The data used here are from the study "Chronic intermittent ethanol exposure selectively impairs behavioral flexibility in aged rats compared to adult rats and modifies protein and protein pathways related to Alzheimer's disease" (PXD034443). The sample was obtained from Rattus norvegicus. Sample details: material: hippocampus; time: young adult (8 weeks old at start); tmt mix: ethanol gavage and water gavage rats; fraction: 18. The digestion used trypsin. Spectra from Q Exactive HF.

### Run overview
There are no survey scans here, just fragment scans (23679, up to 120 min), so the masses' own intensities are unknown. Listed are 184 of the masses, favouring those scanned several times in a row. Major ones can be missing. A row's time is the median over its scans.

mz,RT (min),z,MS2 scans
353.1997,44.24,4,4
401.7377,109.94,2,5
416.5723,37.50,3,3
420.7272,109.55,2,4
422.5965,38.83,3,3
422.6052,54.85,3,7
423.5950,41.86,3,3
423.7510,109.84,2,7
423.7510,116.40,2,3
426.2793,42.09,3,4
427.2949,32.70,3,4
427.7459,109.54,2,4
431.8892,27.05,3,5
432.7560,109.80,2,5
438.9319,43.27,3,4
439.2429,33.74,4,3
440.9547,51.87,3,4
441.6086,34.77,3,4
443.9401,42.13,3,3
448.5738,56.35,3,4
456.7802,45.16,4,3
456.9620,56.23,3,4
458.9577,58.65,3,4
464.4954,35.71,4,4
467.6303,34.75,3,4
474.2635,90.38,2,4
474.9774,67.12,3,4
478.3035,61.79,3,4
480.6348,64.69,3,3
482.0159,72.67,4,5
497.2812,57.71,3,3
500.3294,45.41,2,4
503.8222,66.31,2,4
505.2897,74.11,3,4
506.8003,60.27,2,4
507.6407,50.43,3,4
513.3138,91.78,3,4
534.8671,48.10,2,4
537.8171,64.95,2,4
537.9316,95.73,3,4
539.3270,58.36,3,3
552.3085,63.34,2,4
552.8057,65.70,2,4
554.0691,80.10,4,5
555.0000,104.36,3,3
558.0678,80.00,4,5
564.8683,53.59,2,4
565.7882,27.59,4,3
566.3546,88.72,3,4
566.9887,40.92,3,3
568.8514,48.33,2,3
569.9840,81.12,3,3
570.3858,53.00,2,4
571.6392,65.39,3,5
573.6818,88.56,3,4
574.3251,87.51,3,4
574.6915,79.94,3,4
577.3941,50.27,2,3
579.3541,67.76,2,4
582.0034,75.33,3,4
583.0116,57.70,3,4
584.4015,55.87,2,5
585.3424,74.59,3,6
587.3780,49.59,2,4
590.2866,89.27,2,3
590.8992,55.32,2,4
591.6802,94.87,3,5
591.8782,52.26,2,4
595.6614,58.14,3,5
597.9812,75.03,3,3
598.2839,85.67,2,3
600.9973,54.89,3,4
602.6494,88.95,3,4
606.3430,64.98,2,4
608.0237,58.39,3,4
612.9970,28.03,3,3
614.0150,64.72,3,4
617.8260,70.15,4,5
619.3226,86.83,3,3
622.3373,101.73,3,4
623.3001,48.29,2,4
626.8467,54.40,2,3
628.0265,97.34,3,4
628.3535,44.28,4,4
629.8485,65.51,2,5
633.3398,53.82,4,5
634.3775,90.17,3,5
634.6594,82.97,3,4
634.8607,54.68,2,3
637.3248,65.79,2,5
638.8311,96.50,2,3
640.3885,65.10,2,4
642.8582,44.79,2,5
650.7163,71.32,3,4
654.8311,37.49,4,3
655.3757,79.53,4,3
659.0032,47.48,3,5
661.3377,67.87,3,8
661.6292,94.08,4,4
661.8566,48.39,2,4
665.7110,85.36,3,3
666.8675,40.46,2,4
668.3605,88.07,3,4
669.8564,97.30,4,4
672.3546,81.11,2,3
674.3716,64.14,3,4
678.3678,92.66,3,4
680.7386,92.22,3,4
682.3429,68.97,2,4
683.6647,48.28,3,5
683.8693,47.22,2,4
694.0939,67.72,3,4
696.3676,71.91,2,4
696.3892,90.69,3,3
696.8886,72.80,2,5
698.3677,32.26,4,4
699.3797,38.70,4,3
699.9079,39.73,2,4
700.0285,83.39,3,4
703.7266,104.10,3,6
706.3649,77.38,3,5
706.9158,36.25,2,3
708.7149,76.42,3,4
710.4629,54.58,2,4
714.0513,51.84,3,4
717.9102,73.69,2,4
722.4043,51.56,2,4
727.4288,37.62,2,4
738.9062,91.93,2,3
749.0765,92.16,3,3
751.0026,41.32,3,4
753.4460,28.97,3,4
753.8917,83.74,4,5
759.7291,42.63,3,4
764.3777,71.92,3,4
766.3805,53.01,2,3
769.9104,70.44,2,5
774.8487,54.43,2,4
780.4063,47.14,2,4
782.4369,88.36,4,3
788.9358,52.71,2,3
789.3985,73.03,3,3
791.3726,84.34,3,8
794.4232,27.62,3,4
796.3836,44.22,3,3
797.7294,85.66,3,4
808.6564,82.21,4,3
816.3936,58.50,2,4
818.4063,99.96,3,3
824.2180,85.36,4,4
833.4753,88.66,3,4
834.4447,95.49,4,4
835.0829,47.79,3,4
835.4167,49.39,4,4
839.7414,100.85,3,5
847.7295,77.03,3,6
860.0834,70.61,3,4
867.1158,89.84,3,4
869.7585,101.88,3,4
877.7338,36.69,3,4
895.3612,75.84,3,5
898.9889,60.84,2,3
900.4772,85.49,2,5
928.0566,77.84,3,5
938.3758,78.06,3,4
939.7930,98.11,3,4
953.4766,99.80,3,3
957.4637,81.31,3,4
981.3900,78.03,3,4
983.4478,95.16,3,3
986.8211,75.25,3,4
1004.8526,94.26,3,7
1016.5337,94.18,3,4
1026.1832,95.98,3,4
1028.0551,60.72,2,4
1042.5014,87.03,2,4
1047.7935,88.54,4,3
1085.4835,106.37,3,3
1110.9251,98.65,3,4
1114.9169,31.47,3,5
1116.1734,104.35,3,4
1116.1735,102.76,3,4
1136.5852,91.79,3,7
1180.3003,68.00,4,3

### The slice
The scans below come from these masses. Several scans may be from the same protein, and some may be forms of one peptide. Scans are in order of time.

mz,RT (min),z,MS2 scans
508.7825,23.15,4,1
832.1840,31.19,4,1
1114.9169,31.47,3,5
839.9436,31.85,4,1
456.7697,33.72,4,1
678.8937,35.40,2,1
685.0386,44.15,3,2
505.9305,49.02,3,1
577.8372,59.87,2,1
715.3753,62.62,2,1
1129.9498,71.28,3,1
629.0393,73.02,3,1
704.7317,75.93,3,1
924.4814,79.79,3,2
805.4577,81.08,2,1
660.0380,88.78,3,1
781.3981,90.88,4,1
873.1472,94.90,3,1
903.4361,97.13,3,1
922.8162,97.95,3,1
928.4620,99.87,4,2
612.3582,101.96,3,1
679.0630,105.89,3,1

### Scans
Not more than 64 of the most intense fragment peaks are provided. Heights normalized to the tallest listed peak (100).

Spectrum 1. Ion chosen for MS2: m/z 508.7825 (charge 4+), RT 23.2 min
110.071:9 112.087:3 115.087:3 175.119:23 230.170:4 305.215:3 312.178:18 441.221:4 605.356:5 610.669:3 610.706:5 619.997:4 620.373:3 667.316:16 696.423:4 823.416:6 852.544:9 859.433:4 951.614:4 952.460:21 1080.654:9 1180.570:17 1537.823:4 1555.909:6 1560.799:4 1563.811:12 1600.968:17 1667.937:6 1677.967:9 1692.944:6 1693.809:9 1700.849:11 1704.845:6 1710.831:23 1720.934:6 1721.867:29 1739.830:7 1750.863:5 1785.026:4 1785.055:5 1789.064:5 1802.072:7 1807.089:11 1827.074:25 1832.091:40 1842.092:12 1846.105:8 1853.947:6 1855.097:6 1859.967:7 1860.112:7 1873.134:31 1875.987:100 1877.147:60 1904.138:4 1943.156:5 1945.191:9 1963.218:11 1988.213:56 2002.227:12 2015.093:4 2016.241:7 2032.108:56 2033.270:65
Candidate peptides:
1) [TMTpro]-K[TMTpro]DVEERPEEHR, probability 99%
Source protein: Centriole, cilia and spindle-associated protein (Ccsap, A0ABK0LGN9)
Interpreted peaks: 175.119 y_1; 312.178 y_2; 441.221 y_3; 667.316 y_5; 823.416 y_6; 952.460 y_7; 1180.570 y_9; 852.544 b_2; 951.614 b_3; 1080.654 b_4; 605.356 b_5 2+; 1720.934 b_9; 619.997 b_10 3+; 1692.944 a_9; 2032.108 parent; 110.071 imm(H); 112.087 imm(R-NH3); 305.215 whole tag

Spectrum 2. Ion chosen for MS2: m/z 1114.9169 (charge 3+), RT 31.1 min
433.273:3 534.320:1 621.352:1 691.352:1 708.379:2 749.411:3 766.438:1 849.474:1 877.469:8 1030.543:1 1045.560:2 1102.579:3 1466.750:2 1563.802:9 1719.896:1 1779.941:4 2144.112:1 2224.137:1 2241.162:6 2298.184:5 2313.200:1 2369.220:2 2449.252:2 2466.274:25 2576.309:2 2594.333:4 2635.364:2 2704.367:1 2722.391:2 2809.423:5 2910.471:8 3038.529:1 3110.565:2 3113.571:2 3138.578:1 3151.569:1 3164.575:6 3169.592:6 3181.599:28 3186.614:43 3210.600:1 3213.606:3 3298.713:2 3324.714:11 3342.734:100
Candidate peptides:
1) [TMTpro]-QTSQQPAGPPAQQRPPPQGGPPQPGPGPQR, probability 90%
Source protein: Synapsin-1 (Syn1, P09951)
Interpreted peaks: 708.379 y_7; 1030.543 y_10; 1466.750 y_15; 1563.802 y_16; 1719.896 y_17; 2144.112 y_21; 2241.162 y_22; 2298.184 y_23; 2369.220 y_24; 2466.274 y_25; 2594.333 y_26; 2722.391 y_27; 2809.423 y_28; 2910.471 y_29; 433.273 b_1; 534.320 b_2; 621.352 b_3; 749.411 b_4; 877.469 b_5; 1045.560 b_7; 1102.579 b_8; 1779.941 b_14; 2313.200 b_20; 2635.364 b_23; 691.352 y_7-NH3; 2224.137 y_22-NH3; 2449.252 y_25-NH3; 849.474 a_5; 3342.734 parent

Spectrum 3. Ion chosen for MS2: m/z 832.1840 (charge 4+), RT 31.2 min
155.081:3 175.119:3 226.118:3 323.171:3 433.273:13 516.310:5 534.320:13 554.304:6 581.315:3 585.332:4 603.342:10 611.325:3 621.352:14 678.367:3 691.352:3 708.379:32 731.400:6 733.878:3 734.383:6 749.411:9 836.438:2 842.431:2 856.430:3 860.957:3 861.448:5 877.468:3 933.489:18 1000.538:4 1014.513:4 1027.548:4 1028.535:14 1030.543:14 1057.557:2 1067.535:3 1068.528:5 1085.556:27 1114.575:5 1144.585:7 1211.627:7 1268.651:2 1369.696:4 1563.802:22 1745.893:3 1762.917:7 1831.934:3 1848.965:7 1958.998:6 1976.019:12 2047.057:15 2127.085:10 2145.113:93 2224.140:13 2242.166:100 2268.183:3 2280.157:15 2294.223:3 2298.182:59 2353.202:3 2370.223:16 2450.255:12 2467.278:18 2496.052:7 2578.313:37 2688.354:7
Compared with scan 2, the neutral mass is about 17.02 Da lighter. Shared peaks include that scan's b_1, b_2, b_3, b_4, y_7, y_10, y_16 and y_23. Moved by the same mass: scan 2's b_7 to 1028.535, b_8 to 1085.556, b_14 to 1762.917.
Candidate peptides:
1) [TMTpro]-QTSQQ[Ammonia-loss]PAGPPAQQRPPPQGGPPQPGPGPQR, probability 65%
Source protein: Synapsin-1 (Syn1, P09951), if the peptide is right
Interpreted peaks: 175.119 y_1; 554.304 y_5; 611.325 y_6; 708.379 y_7; 836.438 y_8; 933.489 y_9; 1030.543 y_10; 1144.585 y_12; 1369.696 y_14; 733.878 y_15 2+; 1563.802 y_16; 1976.019 y_19; 2047.057 y_20; 2298.182 y_23; 433.273 b_1; 534.320 b_2; 621.352 b_3; 749.411 b_4; 1028.535 b_7; 1085.556 b_8; 1762.917 b_14; 1027.548 b_17 2+; 691.352 y_7-NH3; 1958.998 y_19-NH3; 2127.085 y_21-NH3; 2224.140 y_22-NH3; 2688.354 y_27-NH3; 516.310 b_2-H2O; 603.342 b_3-H2O; 731.400 b_4-H2O; 842.431 b_5-H2O; 1067.535 b_8-H2O; 1068.528 b_8-NH3; 1745.893 b_14-NH3; 1000.538 a_7; 1057.557 a_8; 155.081 internal-GP; 226.118 internal-PQ; 323.171 internal-PPQ; 581.315 internal-PAQQR; 678.367 internal-PPAQQR

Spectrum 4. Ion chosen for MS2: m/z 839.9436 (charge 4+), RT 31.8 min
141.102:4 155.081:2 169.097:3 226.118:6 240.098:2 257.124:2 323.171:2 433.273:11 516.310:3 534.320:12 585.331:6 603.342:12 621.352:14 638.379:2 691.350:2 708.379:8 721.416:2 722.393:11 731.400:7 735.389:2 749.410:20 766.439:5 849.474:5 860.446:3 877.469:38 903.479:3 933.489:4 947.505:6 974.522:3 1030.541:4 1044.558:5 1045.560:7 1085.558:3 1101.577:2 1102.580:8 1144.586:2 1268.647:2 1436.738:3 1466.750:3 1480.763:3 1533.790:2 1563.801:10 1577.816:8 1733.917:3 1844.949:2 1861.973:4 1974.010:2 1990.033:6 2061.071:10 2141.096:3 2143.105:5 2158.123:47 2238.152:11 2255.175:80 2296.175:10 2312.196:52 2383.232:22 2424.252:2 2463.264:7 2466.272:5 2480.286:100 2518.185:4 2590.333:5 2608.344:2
Compared with scan 2, the neutral mass is about 14.02 Da heavier. Shared peaks include that scan's b_4, b_5, b_7, b_8, y_7, y_10, y_15 and y_16. Shifted by that mass: scan 2's y_17 to 1733.917, y_21 to 2158.123, y_22 to 2255.175, y_23 to 2312.196, y_24 to 2383.232.
Candidate peptides:
1) [TMTpro]-QTSQQPAGPPAQQR[Methyl]PPPQGGPPQPGPGPQR, probability 85%
Source protein: Synapsin-1 (Syn1, P09951)
Interpreted peaks: 708.379 y_7; 933.489 y_9; 1030.541 y_10; 1144.586 y_12; 1466.750 y_15; 1563.801 y_16; 1733.917 y_17; 1861.973 y_18; 1990.033 y_19; 2061.071 y_20; 2158.123 y_21; 2255.175 y_22; 2312.196 y_23; 2383.232 y_24; 2480.286 y_25; 2608.344 y_26; 433.273 b_1; 534.320 b_2; 621.352 b_3; 749.410 b_4; 877.469 b_5; 974.522 b_6; 1045.560 b_7; 1102.580 b_8; 2424.252 b_21; 691.350 y_7-NH3; 1844.949 y_18-NH3; 2141.096 y_21-NH3; 2238.152 y_22-NH3; 2463.264 y_25-NH3; 516.310 b_2-H2O; 603.342 b_3-H2O; 731.400 b_4-H2O; 860.446 b_5-NH3; 1085.558 b_8-NH3; 721.416 a_4; 849.474 a_5; 141.102 internal-PA-CO; 155.081 internal-GP; 169.097 internal-PA; 226.118 internal-QP; 257.124 internal-QQ; 323.171 internal-PPQ

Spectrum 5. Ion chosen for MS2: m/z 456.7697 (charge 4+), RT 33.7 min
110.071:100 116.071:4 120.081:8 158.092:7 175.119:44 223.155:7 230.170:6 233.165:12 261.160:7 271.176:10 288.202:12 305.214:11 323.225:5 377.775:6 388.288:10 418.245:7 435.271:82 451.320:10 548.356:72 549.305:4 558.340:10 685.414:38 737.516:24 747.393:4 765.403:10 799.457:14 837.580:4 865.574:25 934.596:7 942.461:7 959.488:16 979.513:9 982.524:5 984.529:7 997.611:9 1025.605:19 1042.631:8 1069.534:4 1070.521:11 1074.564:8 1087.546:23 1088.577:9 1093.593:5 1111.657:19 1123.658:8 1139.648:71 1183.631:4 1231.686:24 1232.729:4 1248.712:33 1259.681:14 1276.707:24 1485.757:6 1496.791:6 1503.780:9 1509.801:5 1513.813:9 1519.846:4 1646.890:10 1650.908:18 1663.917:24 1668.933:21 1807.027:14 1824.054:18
Candidate peptides:
1) [TMTpro]-K[TMTpro]QC[Carbamidomethyl]NHIFLR, probability 99%
Source protein: Serine/threonine-protein phosphatase 2A 56 kDa regulatory subunit beta isoform (Ppp2r5b, Q80W83)
Interpreted peaks: 175.119 y_1; 288.202 y_2; 435.271 y_3; 548.356 y_4; 685.414 y_5; 799.457 y_6; 959.488 y_7; 1087.546 y_8; 737.516 b_1; 865.574 b_2; 1025.605 b_3; 1139.648 b_4; 1276.707 b_5; 158.092 y_1-NH3; 271.176 y_2-NH3; 418.245 y_3-NH3; 942.461 y_7-NH3; 1070.521 y_8-NH3; 1259.681 b_5-NH3; 1519.846 b_7-NH3; 837.580 a_2; 997.611 a_3; 1111.657 a_4; 1248.712 a_5; 1824.054 parent; 233.165 internal-IF-CO; 261.160 internal-IF; 110.071 imm(H); 120.081 imm(F); 305.214 whole tag

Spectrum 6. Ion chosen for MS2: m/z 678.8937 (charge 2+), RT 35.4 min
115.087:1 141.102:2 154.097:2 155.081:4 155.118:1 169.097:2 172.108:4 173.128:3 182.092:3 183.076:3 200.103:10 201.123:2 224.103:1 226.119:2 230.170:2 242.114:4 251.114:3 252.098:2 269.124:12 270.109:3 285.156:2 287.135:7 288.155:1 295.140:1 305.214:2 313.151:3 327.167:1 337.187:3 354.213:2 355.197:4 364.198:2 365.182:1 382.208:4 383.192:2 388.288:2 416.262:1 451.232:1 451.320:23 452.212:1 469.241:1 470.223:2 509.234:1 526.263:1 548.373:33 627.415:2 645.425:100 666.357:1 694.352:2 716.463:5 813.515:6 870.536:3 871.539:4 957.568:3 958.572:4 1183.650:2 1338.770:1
Candidate peptides:
1) QASISGPAPPK[TMTpro], probability 99%
Source protein: Synapsin-1 (Syn1, P09951)
Interpreted peaks: 451.320 y_1; 548.373 y_2; 645.425 y_3; 716.463 y_4; 813.515 y_5; 870.536 y_6; 957.568 y_7; 200.103 b_2; 287.135 b_3; 627.415 y_3-H2O; 182.092 b_2-H2O; 183.076 b_2-NH3; 269.124 b_3-H2O; 270.109 b_3-NH3; 382.208 b_4-H2O; 383.192 b_4-NH3; 469.241 b_5-H2O; 470.223 b_5-NH3; 526.263 b_6-H2O; 694.352 b_8-H2O; 172.108 a_2; 141.102 internal-PA-CO; 155.081 internal-GP; 169.097 internal-PA; 173.128 internal-SI-CO; 201.123 internal-SI; 224.103 internal-SGP-H2O; 226.119 internal-GPA; 242.114 internal-SGP; 288.155 internal-SIS; 313.151 internal-SGPA; 355.197 internal-ISGP; 305.214 whole tag

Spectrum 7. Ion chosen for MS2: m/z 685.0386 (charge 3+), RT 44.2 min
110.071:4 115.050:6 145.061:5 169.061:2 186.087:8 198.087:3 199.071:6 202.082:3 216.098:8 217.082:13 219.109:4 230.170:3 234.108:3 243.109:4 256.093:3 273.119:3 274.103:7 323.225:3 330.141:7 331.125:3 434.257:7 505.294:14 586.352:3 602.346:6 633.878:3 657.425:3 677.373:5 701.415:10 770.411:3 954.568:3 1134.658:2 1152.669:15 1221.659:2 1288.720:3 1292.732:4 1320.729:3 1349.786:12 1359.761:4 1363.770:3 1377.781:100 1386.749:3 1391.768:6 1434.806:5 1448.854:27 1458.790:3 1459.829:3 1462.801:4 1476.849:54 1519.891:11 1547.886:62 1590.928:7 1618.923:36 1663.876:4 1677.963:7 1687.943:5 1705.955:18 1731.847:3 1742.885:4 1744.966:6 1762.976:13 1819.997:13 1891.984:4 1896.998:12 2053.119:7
Candidate peptides:
1) [TMTpro]-EAPVPRPTPQVAASGGQS, probability 99%
Source protein: Serine/threonine-protein phosphatase 2A 56 kDa regulatory subunit beta isoform (Ppp2r5b, Q80W83)
Interpreted peaks: 234.108 y_2; 434.257 b_1; 505.294 b_2; 602.346 b_3; 701.415 b_4; 954.568 b_6; 1152.669 b_8; 1377.781 b_10; 1476.849 b_11; 1547.886 b_12; 1618.923 b_13; 1705.955 b_14; 1762.976 b_15; 1819.997 b_16; 216.098 y_2-H2O; 217.082 y_2-NH3; 273.119 y_3-H2O; 274.103 y_3-NH3; 330.141 y_4-H2O; 331.125 y_4-NH3; 1134.658 b_8-H2O; 1359.761 b_10-H2O; 1459.829 b_11-NH3; 1687.943 b_14-H2O; 1744.966 b_15-H2O; 1349.786 a_10; 1448.854 a_11; 1519.891 a_12; 1590.928 a_13; 1677.963 a_14; 115.050 internal-GG; 145.061 internal-SG; 186.087 internal-GQ; 202.082 internal-SGG; 243.109 internal-GGQ; 677.373 internal-PRPTPQ

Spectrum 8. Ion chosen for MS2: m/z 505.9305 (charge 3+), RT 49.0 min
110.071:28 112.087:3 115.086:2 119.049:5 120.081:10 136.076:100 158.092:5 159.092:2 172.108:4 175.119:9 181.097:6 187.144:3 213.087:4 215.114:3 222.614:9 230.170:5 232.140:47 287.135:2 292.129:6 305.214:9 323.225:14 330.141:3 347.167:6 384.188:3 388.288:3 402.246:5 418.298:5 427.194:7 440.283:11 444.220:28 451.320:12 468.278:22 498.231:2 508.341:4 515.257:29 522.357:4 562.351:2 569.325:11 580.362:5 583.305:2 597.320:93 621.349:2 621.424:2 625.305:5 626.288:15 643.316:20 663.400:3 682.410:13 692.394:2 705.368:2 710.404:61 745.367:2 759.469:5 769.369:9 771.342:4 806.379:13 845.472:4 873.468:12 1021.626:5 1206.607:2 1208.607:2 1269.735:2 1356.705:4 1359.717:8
Candidate peptides:
1) [TMTpro]-YEIYQAPDGR, probability 99%
Source protein: Glutamate receptor ionotropic, delta-1 (Grid1, Q62640)
Interpreted peaks: 175.119 y_1; 232.140 y_2; 347.167 y_3; 444.220 y_4; 222.614 y_4 2+; 515.257 y_5; 643.316 y_6; 806.379 y_7; 468.278 b_1; 597.320 b_2; 710.404 b_3; 873.468 b_4; 158.092 y_1-NH3; 215.114 y_2-NH3; 330.141 y_3-NH3; 427.194 y_4-NH3; 498.231 y_5-NH3; 625.305 y_6-H2O; 626.288 y_6-NH3; 692.394 b_3-H2O; 440.283 a_1; 569.325 a_2; 682.410 a_3; 845.472 a_4; 213.087 internal-PD; 292.129 internal-YQ; 112.087 imm(R-NH3); 136.076 imm(Y); 305.214 whole tag

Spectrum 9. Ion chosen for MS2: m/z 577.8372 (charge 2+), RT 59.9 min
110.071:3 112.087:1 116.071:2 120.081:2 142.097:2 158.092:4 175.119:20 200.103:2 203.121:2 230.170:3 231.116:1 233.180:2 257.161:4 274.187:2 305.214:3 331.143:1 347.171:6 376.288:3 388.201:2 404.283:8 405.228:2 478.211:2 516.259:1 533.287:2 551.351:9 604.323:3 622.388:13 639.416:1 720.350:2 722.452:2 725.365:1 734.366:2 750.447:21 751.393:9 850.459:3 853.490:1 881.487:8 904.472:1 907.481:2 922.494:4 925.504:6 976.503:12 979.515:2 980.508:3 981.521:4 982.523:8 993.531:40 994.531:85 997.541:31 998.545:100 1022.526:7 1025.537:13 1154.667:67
Candidate peptides:
1) [TMTpro]-VFAQMVR, probability 99%
Source protein: Synapsin-1 (Syn1, P09951)
Interpreted peaks: 175.119 y_1; 274.187 y_2; 405.228 y_3; 533.287 y_4; 604.323 y_5; 751.393 y_6; 404.283 b_1; 551.351 b_2; 622.388 b_3; 750.447 b_4; 881.487 b_5; 158.092 y_1-NH3; 257.161 y_2-NH3; 388.201 y_3-NH3; 516.259 y_4-NH3; 734.366 y_6-NH3; 376.288 a_1; 722.452 a_4; 853.490 a_5; 1154.667 parent; 331.143 internal-AQM; 347.171 internal-FAQ; 478.211 internal-FAQM; 112.087 imm(R-NH3); 120.081 imm(F); 305.214 whole tag

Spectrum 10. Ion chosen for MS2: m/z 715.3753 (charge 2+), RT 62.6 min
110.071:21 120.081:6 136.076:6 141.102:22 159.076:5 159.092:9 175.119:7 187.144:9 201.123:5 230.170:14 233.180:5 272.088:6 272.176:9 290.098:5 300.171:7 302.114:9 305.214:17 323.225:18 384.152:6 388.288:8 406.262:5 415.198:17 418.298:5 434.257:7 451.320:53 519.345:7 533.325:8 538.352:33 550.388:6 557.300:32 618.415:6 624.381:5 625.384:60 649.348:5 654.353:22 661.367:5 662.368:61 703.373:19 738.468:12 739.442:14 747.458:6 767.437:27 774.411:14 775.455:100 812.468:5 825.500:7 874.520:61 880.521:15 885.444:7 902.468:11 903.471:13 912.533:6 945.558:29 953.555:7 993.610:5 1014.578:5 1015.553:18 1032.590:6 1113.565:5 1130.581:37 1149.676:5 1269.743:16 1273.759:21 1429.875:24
Candidate peptides:
1) IWDLQAGTEQLR, probability 99%
Source protein: Coronin-7 (Coro7, O35828)
Interpreted peaks: 175.119 y_1; 703.373 y_6; 774.411 y_7; 902.468 y_8; 1015.553 y_9; 1130.581 y_10; 300.171 b_2; 415.198 b_3; 885.444 b_8; 272.176 a_2; 159.092 imm(W)

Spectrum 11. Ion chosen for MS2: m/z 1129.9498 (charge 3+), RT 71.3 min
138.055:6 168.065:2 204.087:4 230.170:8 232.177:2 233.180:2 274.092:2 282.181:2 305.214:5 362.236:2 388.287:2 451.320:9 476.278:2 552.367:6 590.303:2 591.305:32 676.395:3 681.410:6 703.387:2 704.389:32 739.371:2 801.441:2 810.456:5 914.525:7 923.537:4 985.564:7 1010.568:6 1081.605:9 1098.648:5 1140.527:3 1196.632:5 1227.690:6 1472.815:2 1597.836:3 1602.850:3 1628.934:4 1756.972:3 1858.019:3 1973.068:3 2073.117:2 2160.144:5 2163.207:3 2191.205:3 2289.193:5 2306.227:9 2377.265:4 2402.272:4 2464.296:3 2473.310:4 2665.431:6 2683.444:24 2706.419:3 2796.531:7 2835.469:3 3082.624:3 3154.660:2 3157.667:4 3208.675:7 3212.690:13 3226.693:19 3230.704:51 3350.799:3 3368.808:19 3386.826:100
Candidate peptides:
1) [TMTpro]-GNDIPLALESTNTEK[TMTpro]DASLEETK[TMTpro], probability 99%
Source protein: E3 ubiquitin-protein ligase HUWE1 (Huwe1, P51593)
Interpreted peaks: 451.320 y_1; 552.367 y_2; 681.410 y_3; 810.456 y_4; 923.537 y_5; 1010.568 y_6; 1081.605 y_7; 1196.632 y_8; 1628.934 y_9; 1973.068 y_12; 362.236 b_1; 476.278 b_2; 591.305 b_3; 704.389 b_4; 801.441 b_5; 914.525 b_6; 985.564 b_7; 1098.648 b_8; 1227.690 b_9; 590.303 y_8-NH3 2+; 676.395 a_4; 282.181 internal-PLA; 305.214 whole tag

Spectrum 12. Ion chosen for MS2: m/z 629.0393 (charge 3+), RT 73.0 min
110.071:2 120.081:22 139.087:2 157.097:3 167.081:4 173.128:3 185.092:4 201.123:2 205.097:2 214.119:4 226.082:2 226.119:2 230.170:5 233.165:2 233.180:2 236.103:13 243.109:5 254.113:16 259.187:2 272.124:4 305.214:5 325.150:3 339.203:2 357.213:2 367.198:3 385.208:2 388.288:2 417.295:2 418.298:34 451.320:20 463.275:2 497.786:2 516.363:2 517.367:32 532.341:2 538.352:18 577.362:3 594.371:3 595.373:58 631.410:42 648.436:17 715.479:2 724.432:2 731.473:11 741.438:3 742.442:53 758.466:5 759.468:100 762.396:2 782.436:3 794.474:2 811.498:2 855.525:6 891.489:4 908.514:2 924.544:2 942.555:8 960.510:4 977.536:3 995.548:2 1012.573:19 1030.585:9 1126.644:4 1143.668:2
Candidate peptides:
1) [TMTpro]-IVNQPSSLFGSK[TMTpro], probability 99%
Source protein: E3 ubiquitin-protein ligase HUWE1 (Huwe1, P51593)
Interpreted peaks: 451.320 y_1; 538.352 y_2; 595.373 y_3; 742.442 y_4; 855.525 y_5; 942.555 y_6; 1126.644 y_8; 418.298 b_1; 517.367 b_2; 631.410 b_3; 759.468 b_4; 1030.585 b_7; 1143.668 b_8; 577.362 y_3-H2O; 724.432 y_4-H2O; 924.544 y_6-H2O; 1012.573 b_7-H2O; 731.473 a_4; 157.097 internal-PS-CO; 167.081 internal-PS-H2O; 173.128 internal-SL-CO; 185.092 internal-PS; 201.123 internal-SL; 205.097 internal-FG; 214.119 internal-VN; 226.119 internal-QP; 243.109 internal-NQ; 254.113 internal-PSS-H2O; 272.124 internal-PSS; 385.208 internal-PSSL; 120.081 imm(F); 305.214 whole tag

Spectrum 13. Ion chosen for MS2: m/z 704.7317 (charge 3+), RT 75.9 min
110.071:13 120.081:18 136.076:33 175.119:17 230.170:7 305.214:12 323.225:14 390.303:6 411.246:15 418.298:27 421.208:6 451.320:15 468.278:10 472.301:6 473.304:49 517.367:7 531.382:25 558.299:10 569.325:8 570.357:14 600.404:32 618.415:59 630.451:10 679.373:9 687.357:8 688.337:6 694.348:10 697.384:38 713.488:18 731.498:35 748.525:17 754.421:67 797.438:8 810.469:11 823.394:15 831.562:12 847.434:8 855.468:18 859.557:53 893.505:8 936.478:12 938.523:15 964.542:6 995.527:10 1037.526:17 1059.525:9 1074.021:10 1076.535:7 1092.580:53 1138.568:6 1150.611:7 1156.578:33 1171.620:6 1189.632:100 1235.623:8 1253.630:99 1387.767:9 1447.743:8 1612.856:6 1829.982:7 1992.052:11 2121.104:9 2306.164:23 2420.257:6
Candidate peptides:
1) [TMTpro]-LLSLQPPGM[Oxidation]TPVSQAPR, probability 99%
Source protein: Coronin-7 (Coro7, O35828)
Interpreted peaks: 175.119 y_1; 558.299 y_5; 754.421 y_7; 855.468 y_8; 1059.525 y_10; 1156.578 y_11; 1253.630 y_12; 418.298 b_1; 531.382 b_2; 618.415 b_3; 731.498 b_4; 859.557 b_5; 995.527 y_10-CH4SO; 1092.580 y_11-CH4SO; 1138.568 y_11-H2O; 1189.632 y_12-CH4SO; 1235.623 y_12-H2O; 600.404 b_3-H2O; 713.488 b_4-H2O; 390.303 a_1; 831.562 a_5; 305.214 whole tag

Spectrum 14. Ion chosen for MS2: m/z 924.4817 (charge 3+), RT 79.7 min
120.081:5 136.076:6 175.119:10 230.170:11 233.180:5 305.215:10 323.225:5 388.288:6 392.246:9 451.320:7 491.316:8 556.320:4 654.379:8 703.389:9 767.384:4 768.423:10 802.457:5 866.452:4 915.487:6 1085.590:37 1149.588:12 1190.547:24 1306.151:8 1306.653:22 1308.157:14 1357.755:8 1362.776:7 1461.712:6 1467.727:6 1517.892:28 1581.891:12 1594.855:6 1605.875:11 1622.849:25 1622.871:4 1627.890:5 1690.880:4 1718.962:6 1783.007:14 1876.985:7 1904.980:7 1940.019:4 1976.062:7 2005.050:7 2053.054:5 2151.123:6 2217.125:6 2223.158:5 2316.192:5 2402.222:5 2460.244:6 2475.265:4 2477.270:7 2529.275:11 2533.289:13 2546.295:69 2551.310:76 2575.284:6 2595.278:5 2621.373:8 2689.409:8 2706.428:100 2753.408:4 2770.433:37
Candidate peptides:
1) [TMTpro]-SVYNFC[Carbamidomethyl]DK[TMTpro]PWVFAQM[Oxidation]VR, probability 99%
Source protein: Synapsin-1 (Syn1, P09951)
Interpreted peaks: 175.119 y_1; 767.384 y_6; 866.452 y_7; 1149.588 y_9; 1581.891 y_10; 392.246 b_1; 491.316 b_2; 654.379 b_3; 768.423 b_4; 915.487 b_5; 1190.547 b_7; 1622.849 b_8; 2005.050 b_11; 2223.158 b_13; 556.320 y_5-CH4SO; 703.389 y_6-CH4SO; 802.457 y_7-CH4SO; 1085.590 y_9-CH4SO; 1517.892 y_10-CH4SO; 1940.019 y_13-CH4SO; 2217.125 y_15-CH4SO; 2316.192 y_16-CH4SO; 1594.855 a_8; 120.081 imm(F); 136.076 imm(Y); 305.215 whole tag

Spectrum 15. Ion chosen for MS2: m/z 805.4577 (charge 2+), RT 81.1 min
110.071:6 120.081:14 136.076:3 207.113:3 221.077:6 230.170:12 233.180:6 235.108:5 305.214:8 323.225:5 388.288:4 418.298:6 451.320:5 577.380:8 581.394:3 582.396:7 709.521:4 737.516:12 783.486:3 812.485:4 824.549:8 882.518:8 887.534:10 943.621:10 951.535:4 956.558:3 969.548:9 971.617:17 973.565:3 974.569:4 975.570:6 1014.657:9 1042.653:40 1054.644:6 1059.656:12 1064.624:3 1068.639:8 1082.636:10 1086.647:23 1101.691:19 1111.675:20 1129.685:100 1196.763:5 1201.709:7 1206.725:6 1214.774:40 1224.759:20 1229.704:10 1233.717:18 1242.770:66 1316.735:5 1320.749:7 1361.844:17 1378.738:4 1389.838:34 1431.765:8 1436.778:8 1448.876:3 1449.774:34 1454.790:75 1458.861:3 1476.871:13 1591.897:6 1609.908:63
Candidate peptides:
1) [TMTpro]-K[TMTpro]SFASLFSD, probability 99%
Source protein: Synapsin-1 (Syn1, P09951) (or a close relative)
Interpreted peaks: 221.077 y_2; 737.516 b_1; 824.549 b_2; 971.617 b_3; 1042.653 b_4; 1129.685 b_5; 1242.770 b_6; 1389.838 b_7; 1476.871 b_8; 1111.675 b_5-H2O; 1224.759 b_6-H2O; 1458.861 b_8-H2O; 709.521 a_1; 943.621 a_3; 1014.657 a_4; 1101.691 a_5; 1214.774 a_6; 1361.844 a_7; 1448.876 a_8; 1609.908 parent; 207.113 internal-SF-CO; 235.108 internal-SF; 120.081 imm(F); 305.214 whole tag

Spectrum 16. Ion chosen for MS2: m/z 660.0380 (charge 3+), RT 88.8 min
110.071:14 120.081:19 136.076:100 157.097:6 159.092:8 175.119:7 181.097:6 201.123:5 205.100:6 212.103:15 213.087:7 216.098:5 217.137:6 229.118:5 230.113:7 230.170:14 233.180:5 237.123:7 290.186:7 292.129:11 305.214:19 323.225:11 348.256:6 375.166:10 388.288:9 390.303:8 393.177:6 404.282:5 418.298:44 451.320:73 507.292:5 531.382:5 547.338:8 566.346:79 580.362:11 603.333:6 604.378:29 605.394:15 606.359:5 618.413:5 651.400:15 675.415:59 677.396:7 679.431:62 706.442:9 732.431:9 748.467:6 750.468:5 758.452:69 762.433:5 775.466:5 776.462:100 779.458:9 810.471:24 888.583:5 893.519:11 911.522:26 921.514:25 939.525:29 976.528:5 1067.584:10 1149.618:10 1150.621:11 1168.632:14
Candidate peptides:
1) [TMTpro]-IWATYQTMLDK[TMTpro], probability 99%
Source protein: Collagen alpha-1(XVIII) chain (Col18a1, A0A8I6GLR1)
Interpreted peaks: 451.320 y_1; 566.346 y_2; 679.431 y_3; 810.471 y_4; 911.522 y_5; 418.298 b_1; 604.378 b_2; 675.415 b_3; 776.462 b_4; 939.525 b_5; 1067.584 b_6; 1168.632 b_7; 758.452 b_4-H2O; 921.514 b_5-H2O; 1150.621 b_7-H2O; 390.303 a_1; 748.467 a_4; 201.123 internal-LD-CO; 212.103 internal-QT-H2O; 229.118 internal-LD; 230.113 internal-QT; 292.129 internal-YQ; 375.166 internal-TYQ-H2O; 393.177 internal-TYQ; 136.076 imm(Y); 159.092 imm(W); 305.214 whole tag

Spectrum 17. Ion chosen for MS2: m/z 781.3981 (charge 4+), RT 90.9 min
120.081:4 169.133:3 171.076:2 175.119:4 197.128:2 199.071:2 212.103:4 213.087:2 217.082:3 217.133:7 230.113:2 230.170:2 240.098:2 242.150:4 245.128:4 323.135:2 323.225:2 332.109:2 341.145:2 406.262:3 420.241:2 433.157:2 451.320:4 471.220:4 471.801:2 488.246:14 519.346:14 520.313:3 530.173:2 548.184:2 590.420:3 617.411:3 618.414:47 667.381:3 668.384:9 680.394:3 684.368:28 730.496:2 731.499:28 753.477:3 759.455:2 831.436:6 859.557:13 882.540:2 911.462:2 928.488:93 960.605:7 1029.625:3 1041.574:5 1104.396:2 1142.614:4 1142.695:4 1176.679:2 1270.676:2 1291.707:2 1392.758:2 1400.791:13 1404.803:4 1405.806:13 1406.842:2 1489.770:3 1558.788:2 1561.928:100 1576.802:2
Candidate peptides:
1) [TMTpro]-TLVLQTSEDTDSEEQTLPFPVPSER, probability 99%
Source protein: Tripartite motif-containing 9 (Trim9, A0A8I5XWL7)
Interpreted peaks: 175.119 y_1; 488.246 y_4; 684.368 y_6; 831.436 y_7; 928.488 y_8; 1041.574 y_9; 1142.614 y_10; 1270.676 y_11; 406.262 b_1; 519.346 b_2; 618.414 b_3; 731.499 b_4; 859.557 b_5; 960.605 b_6; 1176.679 b_8; 1291.707 b_9; 1392.758 b_10; 471.220 y_4-NH3; 911.462 y_8-NH3; 1029.625 b_7-H2O; 1489.770 b_11-H2O; 1576.802 b_12-H2O; 590.420 a_3; 169.133 internal-PV-CO; 197.128 internal-PV; 199.071 internal-SE-H2O; 212.103 internal-QT-H2O; 217.082 internal-SE; 217.133 internal-PF-CO; 230.113 internal-QT; 242.150 internal-LQ; 245.128 internal-PF; 332.109 internal-SED; 433.157 internal-TSED; 120.081 imm(F)

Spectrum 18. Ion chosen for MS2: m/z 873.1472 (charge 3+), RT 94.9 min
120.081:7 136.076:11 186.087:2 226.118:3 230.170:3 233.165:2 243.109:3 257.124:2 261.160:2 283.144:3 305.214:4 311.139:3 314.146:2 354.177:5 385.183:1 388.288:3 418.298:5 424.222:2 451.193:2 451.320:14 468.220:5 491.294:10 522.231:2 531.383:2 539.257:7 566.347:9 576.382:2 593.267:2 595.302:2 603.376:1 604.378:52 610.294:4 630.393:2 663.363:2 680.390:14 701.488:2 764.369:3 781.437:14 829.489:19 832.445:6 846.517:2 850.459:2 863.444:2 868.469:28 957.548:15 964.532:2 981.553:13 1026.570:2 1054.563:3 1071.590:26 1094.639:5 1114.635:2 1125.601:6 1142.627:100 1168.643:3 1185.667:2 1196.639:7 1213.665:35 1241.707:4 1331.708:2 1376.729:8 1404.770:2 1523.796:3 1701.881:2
Candidate peptides:
1) [TMTpro]-WLPQQNAAYFLLSTNDK[TMTpro], probability 99%
Source protein: Serine/threonine-protein phosphatase 2A 55 kDa regulatory subunit B beta isoform (Ppp2r2b, P36877)
Interpreted peaks: 451.320 y_1; 566.347 y_2; 680.390 y_3; 781.437 y_4; 868.469 y_5; 981.553 y_6; 1094.639 y_7; 1241.707 y_8; 1404.770 y_9; 491.294 b_1; 604.378 b_2; 829.489 b_4; 957.548 b_5; 1071.590 b_6; 1142.627 b_7; 1213.665 b_8; 1376.729 b_9; 1523.796 b_10; 663.363 y_3-NH3; 850.459 y_5-H2O; 964.532 y_6-NH3; 1054.563 b_6-NH3; 1125.601 b_7-NH3; 1196.639 b_8-NH3; 576.382 a_2; 1114.635 a_7; 1185.667 a_8; 186.087 internal-NA; 226.118 internal-PQ; 233.165 internal-FL-CO; 243.109 internal-QN; 257.124 internal-QQ; 261.160 internal-FL; 283.144 internal-YF-CO; 311.139 internal-YF; 314.146 internal-QNA; 354.177 internal-PQQ; 385.183 internal-QNAA; 424.222 internal-YFL; 468.220 internal-PQQN; 539.257 internal-PQQNA; 610.294 internal-PQQNAA; 120.081 imm(F); 136.076 imm(Y); 305.214 whole tag

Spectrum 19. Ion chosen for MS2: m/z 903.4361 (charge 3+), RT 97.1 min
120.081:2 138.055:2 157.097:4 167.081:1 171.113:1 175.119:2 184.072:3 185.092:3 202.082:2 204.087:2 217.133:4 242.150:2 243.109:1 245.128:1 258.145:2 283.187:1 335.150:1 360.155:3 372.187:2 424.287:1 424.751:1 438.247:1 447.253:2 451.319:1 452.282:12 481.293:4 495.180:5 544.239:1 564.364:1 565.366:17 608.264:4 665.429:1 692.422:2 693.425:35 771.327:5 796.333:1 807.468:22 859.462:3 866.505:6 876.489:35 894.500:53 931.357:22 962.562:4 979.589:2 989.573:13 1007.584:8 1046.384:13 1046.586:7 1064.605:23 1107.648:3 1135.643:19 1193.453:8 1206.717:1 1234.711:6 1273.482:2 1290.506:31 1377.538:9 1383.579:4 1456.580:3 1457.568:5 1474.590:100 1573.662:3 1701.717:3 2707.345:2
Candidate peptides:
1) [TMTpro]-FLQNSLGAVPSPFDC[Carbamidomethyl]YLC[Carbamidomethyl]C[Carbamidomethyl]R, probability 99%
Source protein: Cystathionine gamma-lyase (Cth, P18757)
Interpreted peaks: 175.119 y_1; 335.150 y_2; 495.180 y_3; 608.264 y_4; 771.327 y_5; 931.357 y_6; 1046.384 y_7; 1193.453 y_8; 1290.506 y_9; 1377.538 y_10; 1474.590 y_11; 1573.662 y_12; 1701.717 y_14; 452.282 b_1; 565.366 b_2; 693.425 b_3; 807.468 b_4; 894.500 b_5; 1007.584 b_6; 1064.605 b_7; 1135.643 b_8; 1234.711 b_9; 1273.482 y_9-NH3; 1456.580 y_11-H2O; 1457.568 y_11-NH3; 876.489 b_5-H2O; 989.573 b_6-H2O; 1046.586 b_7-H2O; 424.287 a_1; 665.429 a_3; 866.505 a_5; 979.589 a_6; 1107.648 a_8; 1206.717 a_9; 157.097 internal-PS-CO; 167.081 internal-PS-H2O; 171.113 internal-LG; 184.072 internal-NS-H2O; 185.092 internal-PS; 202.082 internal-NS; 217.133 internal-PF-CO; 242.150 internal-LQ; 243.109 internal-QN; 245.128 internal-PF; 258.145 internal-SLG; 360.155 internal-PFD; 372.187 internal-NSLG; 544.239 internal-PSPFD; 796.333 internal-PFDC[Carbamidomethyl]YL; 120.081 imm(F)

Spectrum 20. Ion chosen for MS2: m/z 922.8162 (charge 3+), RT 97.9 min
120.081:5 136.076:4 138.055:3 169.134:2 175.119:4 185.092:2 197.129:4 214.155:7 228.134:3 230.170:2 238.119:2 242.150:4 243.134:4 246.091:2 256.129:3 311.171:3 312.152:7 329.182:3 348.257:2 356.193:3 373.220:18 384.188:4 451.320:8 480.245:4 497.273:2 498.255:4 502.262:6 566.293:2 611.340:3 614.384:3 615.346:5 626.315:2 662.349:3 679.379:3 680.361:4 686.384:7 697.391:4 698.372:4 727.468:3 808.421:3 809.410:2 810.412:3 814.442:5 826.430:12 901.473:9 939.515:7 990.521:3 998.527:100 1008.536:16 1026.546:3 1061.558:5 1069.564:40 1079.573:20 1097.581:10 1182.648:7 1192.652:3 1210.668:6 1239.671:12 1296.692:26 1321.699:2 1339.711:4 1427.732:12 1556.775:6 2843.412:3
Candidate peptides:
1) QISPASIELSALEMGGLAPSQALEPTR, probability 99%
Source protein: Glutamate receptor ionotropic, delta-1 (Grid1, Q62640)
Interpreted peaks: 175.119 y_1; 373.220 y_3; 502.262 y_4; 615.346 y_5; 686.384 y_6; 814.442 y_7; 901.473 y_8; 998.527 y_9; 1069.564 y_10; 1182.648 y_11; 1239.671 y_12; 1296.692 y_13; 1427.732 y_14; 1556.775 y_15; 242.150 b_2; 329.182 b_3; 497.273 b_5; 697.391 b_7; 826.430 b_8; 939.515 b_9; 1026.546 b_10; 1097.581 b_11; 1210.668 b_12; 1339.711 b_13; 356.193 y_3-NH3; 311.171 b_3-H2O; 312.152 b_3-NH3; 480.245 b_5-NH3; 566.293 b_6-H2O; 679.379 b_7-H2O; 680.361 b_7-NH3; 808.421 b_8-H2O; 809.410 b_8-NH3; 1008.536 b_10-H2O; 1079.573 b_11-H2O; 1192.652 b_12-H2O; 1321.699 b_13-H2O; 214.155 a_2; 185.092 internal-SP; 228.134 internal-GGL; 238.119 internal-SPA-H2O; 243.134 internal-IE; 246.091 internal-MGG; 256.129 internal-SPA; 384.188 internal-APSQ; 498.255 internal-PASIE; 611.340 internal-PASIEL; 626.315 internal-PSQALE

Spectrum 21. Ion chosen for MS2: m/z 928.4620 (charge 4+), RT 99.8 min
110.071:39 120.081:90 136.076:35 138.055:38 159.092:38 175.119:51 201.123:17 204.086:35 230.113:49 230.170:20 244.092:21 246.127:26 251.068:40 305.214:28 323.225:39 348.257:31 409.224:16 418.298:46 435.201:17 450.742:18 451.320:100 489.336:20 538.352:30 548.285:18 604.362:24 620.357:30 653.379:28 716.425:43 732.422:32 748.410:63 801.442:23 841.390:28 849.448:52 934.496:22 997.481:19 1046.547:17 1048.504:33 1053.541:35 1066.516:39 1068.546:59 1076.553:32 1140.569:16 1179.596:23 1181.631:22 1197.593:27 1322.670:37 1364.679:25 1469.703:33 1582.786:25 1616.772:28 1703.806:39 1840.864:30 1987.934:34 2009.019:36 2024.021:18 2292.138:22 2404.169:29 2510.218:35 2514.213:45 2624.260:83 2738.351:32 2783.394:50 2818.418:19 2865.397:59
Candidate peptides:
1) [TMTpro]-LSDQC[Carbamidomethyl]TGLQGFLVFHSFGGGTGSGFTSLLMER, probability 99%
Source protein: Tubulin alpha-4A chain (Tuba4a, Q5XIF6)
Interpreted peaks: 175.119 y_1; 435.201 y_3; 548.285 y_4; 849.448 y_7; 1053.541 y_9; 1140.569 y_10; 1197.593 y_11; 1469.703 y_15; 1616.772 y_16; 1703.806 y_17; 1840.864 y_18; 1987.934 y_19; 2404.169 y_23; 418.298 b_1; 620.357 b_3; 748.410 b_4; 1066.516 b_7; 1179.596 b_8; 1364.679 b_10; 1048.504 b_7-H2O; 110.071 imm(H); 120.081 imm(F); 305.214 whole tag

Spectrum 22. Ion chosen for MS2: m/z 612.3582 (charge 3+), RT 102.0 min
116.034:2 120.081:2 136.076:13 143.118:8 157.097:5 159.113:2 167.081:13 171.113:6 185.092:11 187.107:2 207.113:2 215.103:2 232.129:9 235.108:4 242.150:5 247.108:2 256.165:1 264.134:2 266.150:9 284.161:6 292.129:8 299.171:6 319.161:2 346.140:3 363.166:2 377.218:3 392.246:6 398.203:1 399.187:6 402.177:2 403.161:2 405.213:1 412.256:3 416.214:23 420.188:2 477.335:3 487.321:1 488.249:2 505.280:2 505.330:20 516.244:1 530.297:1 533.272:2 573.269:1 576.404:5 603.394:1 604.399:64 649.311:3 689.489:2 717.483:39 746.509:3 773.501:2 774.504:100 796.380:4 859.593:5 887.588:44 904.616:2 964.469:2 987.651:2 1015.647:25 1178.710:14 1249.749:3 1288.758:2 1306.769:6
Candidate peptides:
1) [TMTpro]-SLVIGLQYAGIPSVN, probability 99%
Source protein: Synapsin-1 (Syn1, P09951)
Interpreted peaks: 232.129 y_2; 319.161 y_3; 416.214 y_4; 392.246 b_1; 505.330 b_2; 604.399 b_3; 717.483 b_4; 774.504 b_5; 887.588 b_6; 1015.647 b_7; 1178.710 b_8; 1249.749 b_9; 1306.769 b_10; 116.034 y_1-NH3; 215.103 y_2-NH3; 398.203 y_4-H2O; 399.187 y_4-NH3; 487.321 b_2-H2O; 1288.758 b_10-H2O; 477.335 a_2; 576.404 a_3; 689.489 a_4; 746.509 a_5; 859.593 a_6; 987.651 a_7; 143.118 internal-IG-CO; 157.097 internal-PS-CO; 159.113 internal-SV-CO; 167.081 internal-PS-H2O; 171.113 internal-IG; 185.092 internal-PS; 187.107 internal-SV; 207.113 internal-YA-CO; 235.108 internal-YA; 242.150 internal-LQ; 264.134 internal-QY-CO; 266.150 internal-PSV-H2O; 284.161 internal-PSV; 292.129 internal-QY; 299.171 internal-GLQ; 363.166 internal-QYA; 405.213 internal-LQY; 412.256 internal-IGLQ; 420.188 internal-QYAG; 136.076 imm(Y)

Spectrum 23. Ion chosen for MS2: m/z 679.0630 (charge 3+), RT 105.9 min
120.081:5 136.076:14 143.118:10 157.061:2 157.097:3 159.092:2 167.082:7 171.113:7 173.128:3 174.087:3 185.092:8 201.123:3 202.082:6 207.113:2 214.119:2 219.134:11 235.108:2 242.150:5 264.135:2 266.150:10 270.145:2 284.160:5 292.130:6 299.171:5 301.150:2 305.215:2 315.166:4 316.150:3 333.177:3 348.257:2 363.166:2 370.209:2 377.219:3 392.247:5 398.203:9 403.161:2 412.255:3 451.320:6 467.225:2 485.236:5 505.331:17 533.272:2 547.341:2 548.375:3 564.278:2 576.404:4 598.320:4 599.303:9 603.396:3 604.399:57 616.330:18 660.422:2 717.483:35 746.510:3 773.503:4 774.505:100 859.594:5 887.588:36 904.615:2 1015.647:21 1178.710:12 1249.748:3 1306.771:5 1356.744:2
Relative to scan 22, the neutral mass is about 200.11 Da heavier. Recurring here: scan 22's b_3, b_4, b_5, b_6, b_7, b_8, b_9 and b_10. Shifted by that mass: that scan's y_4 to 616.330 (y_6 here).
Candidate peptides:
1) [TMTpro]-SLVIGLQYAGIPSVNSL, probability 99%
Source protein: Synapsin-1 (Syn1, P09951)
Interpreted peaks: 219.134 y_2; 333.177 y_3; 616.330 y_6; 392.247 b_1; 505.331 b_2; 604.399 b_3; 717.483 b_4; 774.505 b_5; 887.588 b_6; 1015.647 b_7; 1178.710 b_8; 1249.748 b_9; 1306.771 b_10; 201.123 y_2-H2O; 315.166 y_3-H2O; 316.150 y_3-NH3; 598.320 y_6-H2O; 599.303 y_6-NH3; 576.404 a_3; 746.510 a_5; 859.594 a_6; 143.118 internal-IG-CO; 157.097 internal-PS-CO; 167.082 internal-PS-H2O; 171.113 internal-IG; 174.087 internal-NS-CO; 185.092 internal-PS; 202.082 internal-NS; 207.113 internal-YA-CO; 214.119 internal-VN; 235.108 internal-YA; 242.150 internal-LQ; 264.135 internal-QY-CO; 266.150 internal-PSV-H2O; 284.160 internal-PSV; 292.130 internal-QY; 299.171 internal-GLQ; 301.150 internal-SVN; 363.166 internal-QYA; 398.203 internal-PSVN; 412.255 internal-IGLQ; 485.236 internal-PSVNS; 136.076 imm(Y); 305.215 whole tag

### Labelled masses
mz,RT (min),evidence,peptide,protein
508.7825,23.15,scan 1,[TMTpro]-K[TMTpro]DVEERPEEHR,Ccsap
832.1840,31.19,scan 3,[TMTpro]-QTSQQ[Ammonia-loss]PAGPPAQQRPPPQGGPPQPGPGPQR (uncertain),"Syn1, if the peptide is right"
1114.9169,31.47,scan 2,[TMTpro]-QTSQQPAGPPAQQRPPPQGGPPQPGPGPQR,Syn1
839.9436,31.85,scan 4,[TMTpro]-QTSQQPAGPPAQQR[Methyl]PPPQGGPPQPGPGPQR,Syn1
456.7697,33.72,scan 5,[TMTpro]-K[TMTpro]QC[Carbamidomethyl]NHIFLR,Ppp2r5b
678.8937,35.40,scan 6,QASISGPAPPK[TMTpro],Syn1
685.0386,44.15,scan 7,[TMTpro]-EAPVPRPTPQVAASGGQS,Ppp2r5b
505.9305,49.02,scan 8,[TMTpro]-YEIYQAPDGR,Grid1
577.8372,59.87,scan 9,[TMTpro]-VFAQMVR,Syn1
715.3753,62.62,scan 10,IWDLQAGTEQLR,Coro7
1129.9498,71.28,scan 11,[TMTpro]-GNDIPLALESTNTEK[TMTpro]DASLEETK[TMTpro],Huwe1
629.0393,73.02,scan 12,[TMTpro]-IVNQPSSLFGSK[TMTpro],Huwe1
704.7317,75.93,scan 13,[TMTpro]-LLSLQPPGM[Oxidation]TPVSQAPR,Coro7
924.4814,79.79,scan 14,[TMTpro]-SVYNFC[Carbamidomethyl]DK[TMTpro]PWVFAQM[Oxidation]VR,Syn1
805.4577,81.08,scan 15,[TMTpro]-K[TMTpro]SFASLFSD,Syn1 (or a close relative)
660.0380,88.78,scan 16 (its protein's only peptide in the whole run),[TMTpro]-IWATYQTMLDK[TMTpro],Col18a1 (rests on one peptide)
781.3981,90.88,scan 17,[TMTpro]-TLVLQTSEDTDSEEQTLPFPVPSER,Trim9
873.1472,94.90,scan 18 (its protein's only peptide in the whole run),[TMTpro]-WLPQQNAAYFLLSTNDK[TMTpro],Ppp2r2b (rests on one peptide)
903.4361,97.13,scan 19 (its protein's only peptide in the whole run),[TMTpro]-FLQNSLGAVPSPFDC[Carbamidomethyl]YLC[Carbamidomethyl]C[Carbamidomethyl]R,Cth (rests on one peptide)
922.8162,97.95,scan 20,QISPASIELSALEMGGLAPSQALEPTR,Grid1
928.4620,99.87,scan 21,[TMTpro]-LSDQC[Carbamidomethyl]TGLQGFLVFHSFGGGTGSGFTSLLMER,Tuba4a
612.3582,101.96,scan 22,[TMTpro]-SLVIGLQYAGIPSVN,Syn1
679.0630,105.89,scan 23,[TMTpro]-SLVIGLQYAGIPSVNSL,Syn1

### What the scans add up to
- Scans 2, 4, 6, 9, 14, 15, 22 and 23: 7 peptides of Synapsin-1 (Syn1, P09951). These scans cover residues 200-216, 218-234, 445-474, 564-574 and 696-704 of its 704 residues. 1 of the peptides could also come from a close relative. Scan 3 may belong here too.
- Scans 5 and 7: 2 peptides of Serine/threonine-protein phosphatase 2A 56 kDa regulatory subunit beta isoform (Ppp2r5b, Q80W83). These scans cover residues 233-241 and 480-497 of its 497 residues.
- Scans 8 and 20: 2 peptides of Glutamate receptor ionotropic, delta-1 (Grid1, Q62640). These scans cover residues 482-491 and 892-918 of its 1009 residues.
- Scans 10 and 13: 2 peptides of Coronin-7 (Coro7, O35828). These scans cover residues 618-629 and 851-867 of its 922 residues.
- Scans 11 and 12: 2 peptides of E3 ubiquitin-protein ligase HUWE1 (Huwe1, P51593). These scans cover residues 1795-1817 and 2333-2344 of its 4454 residues.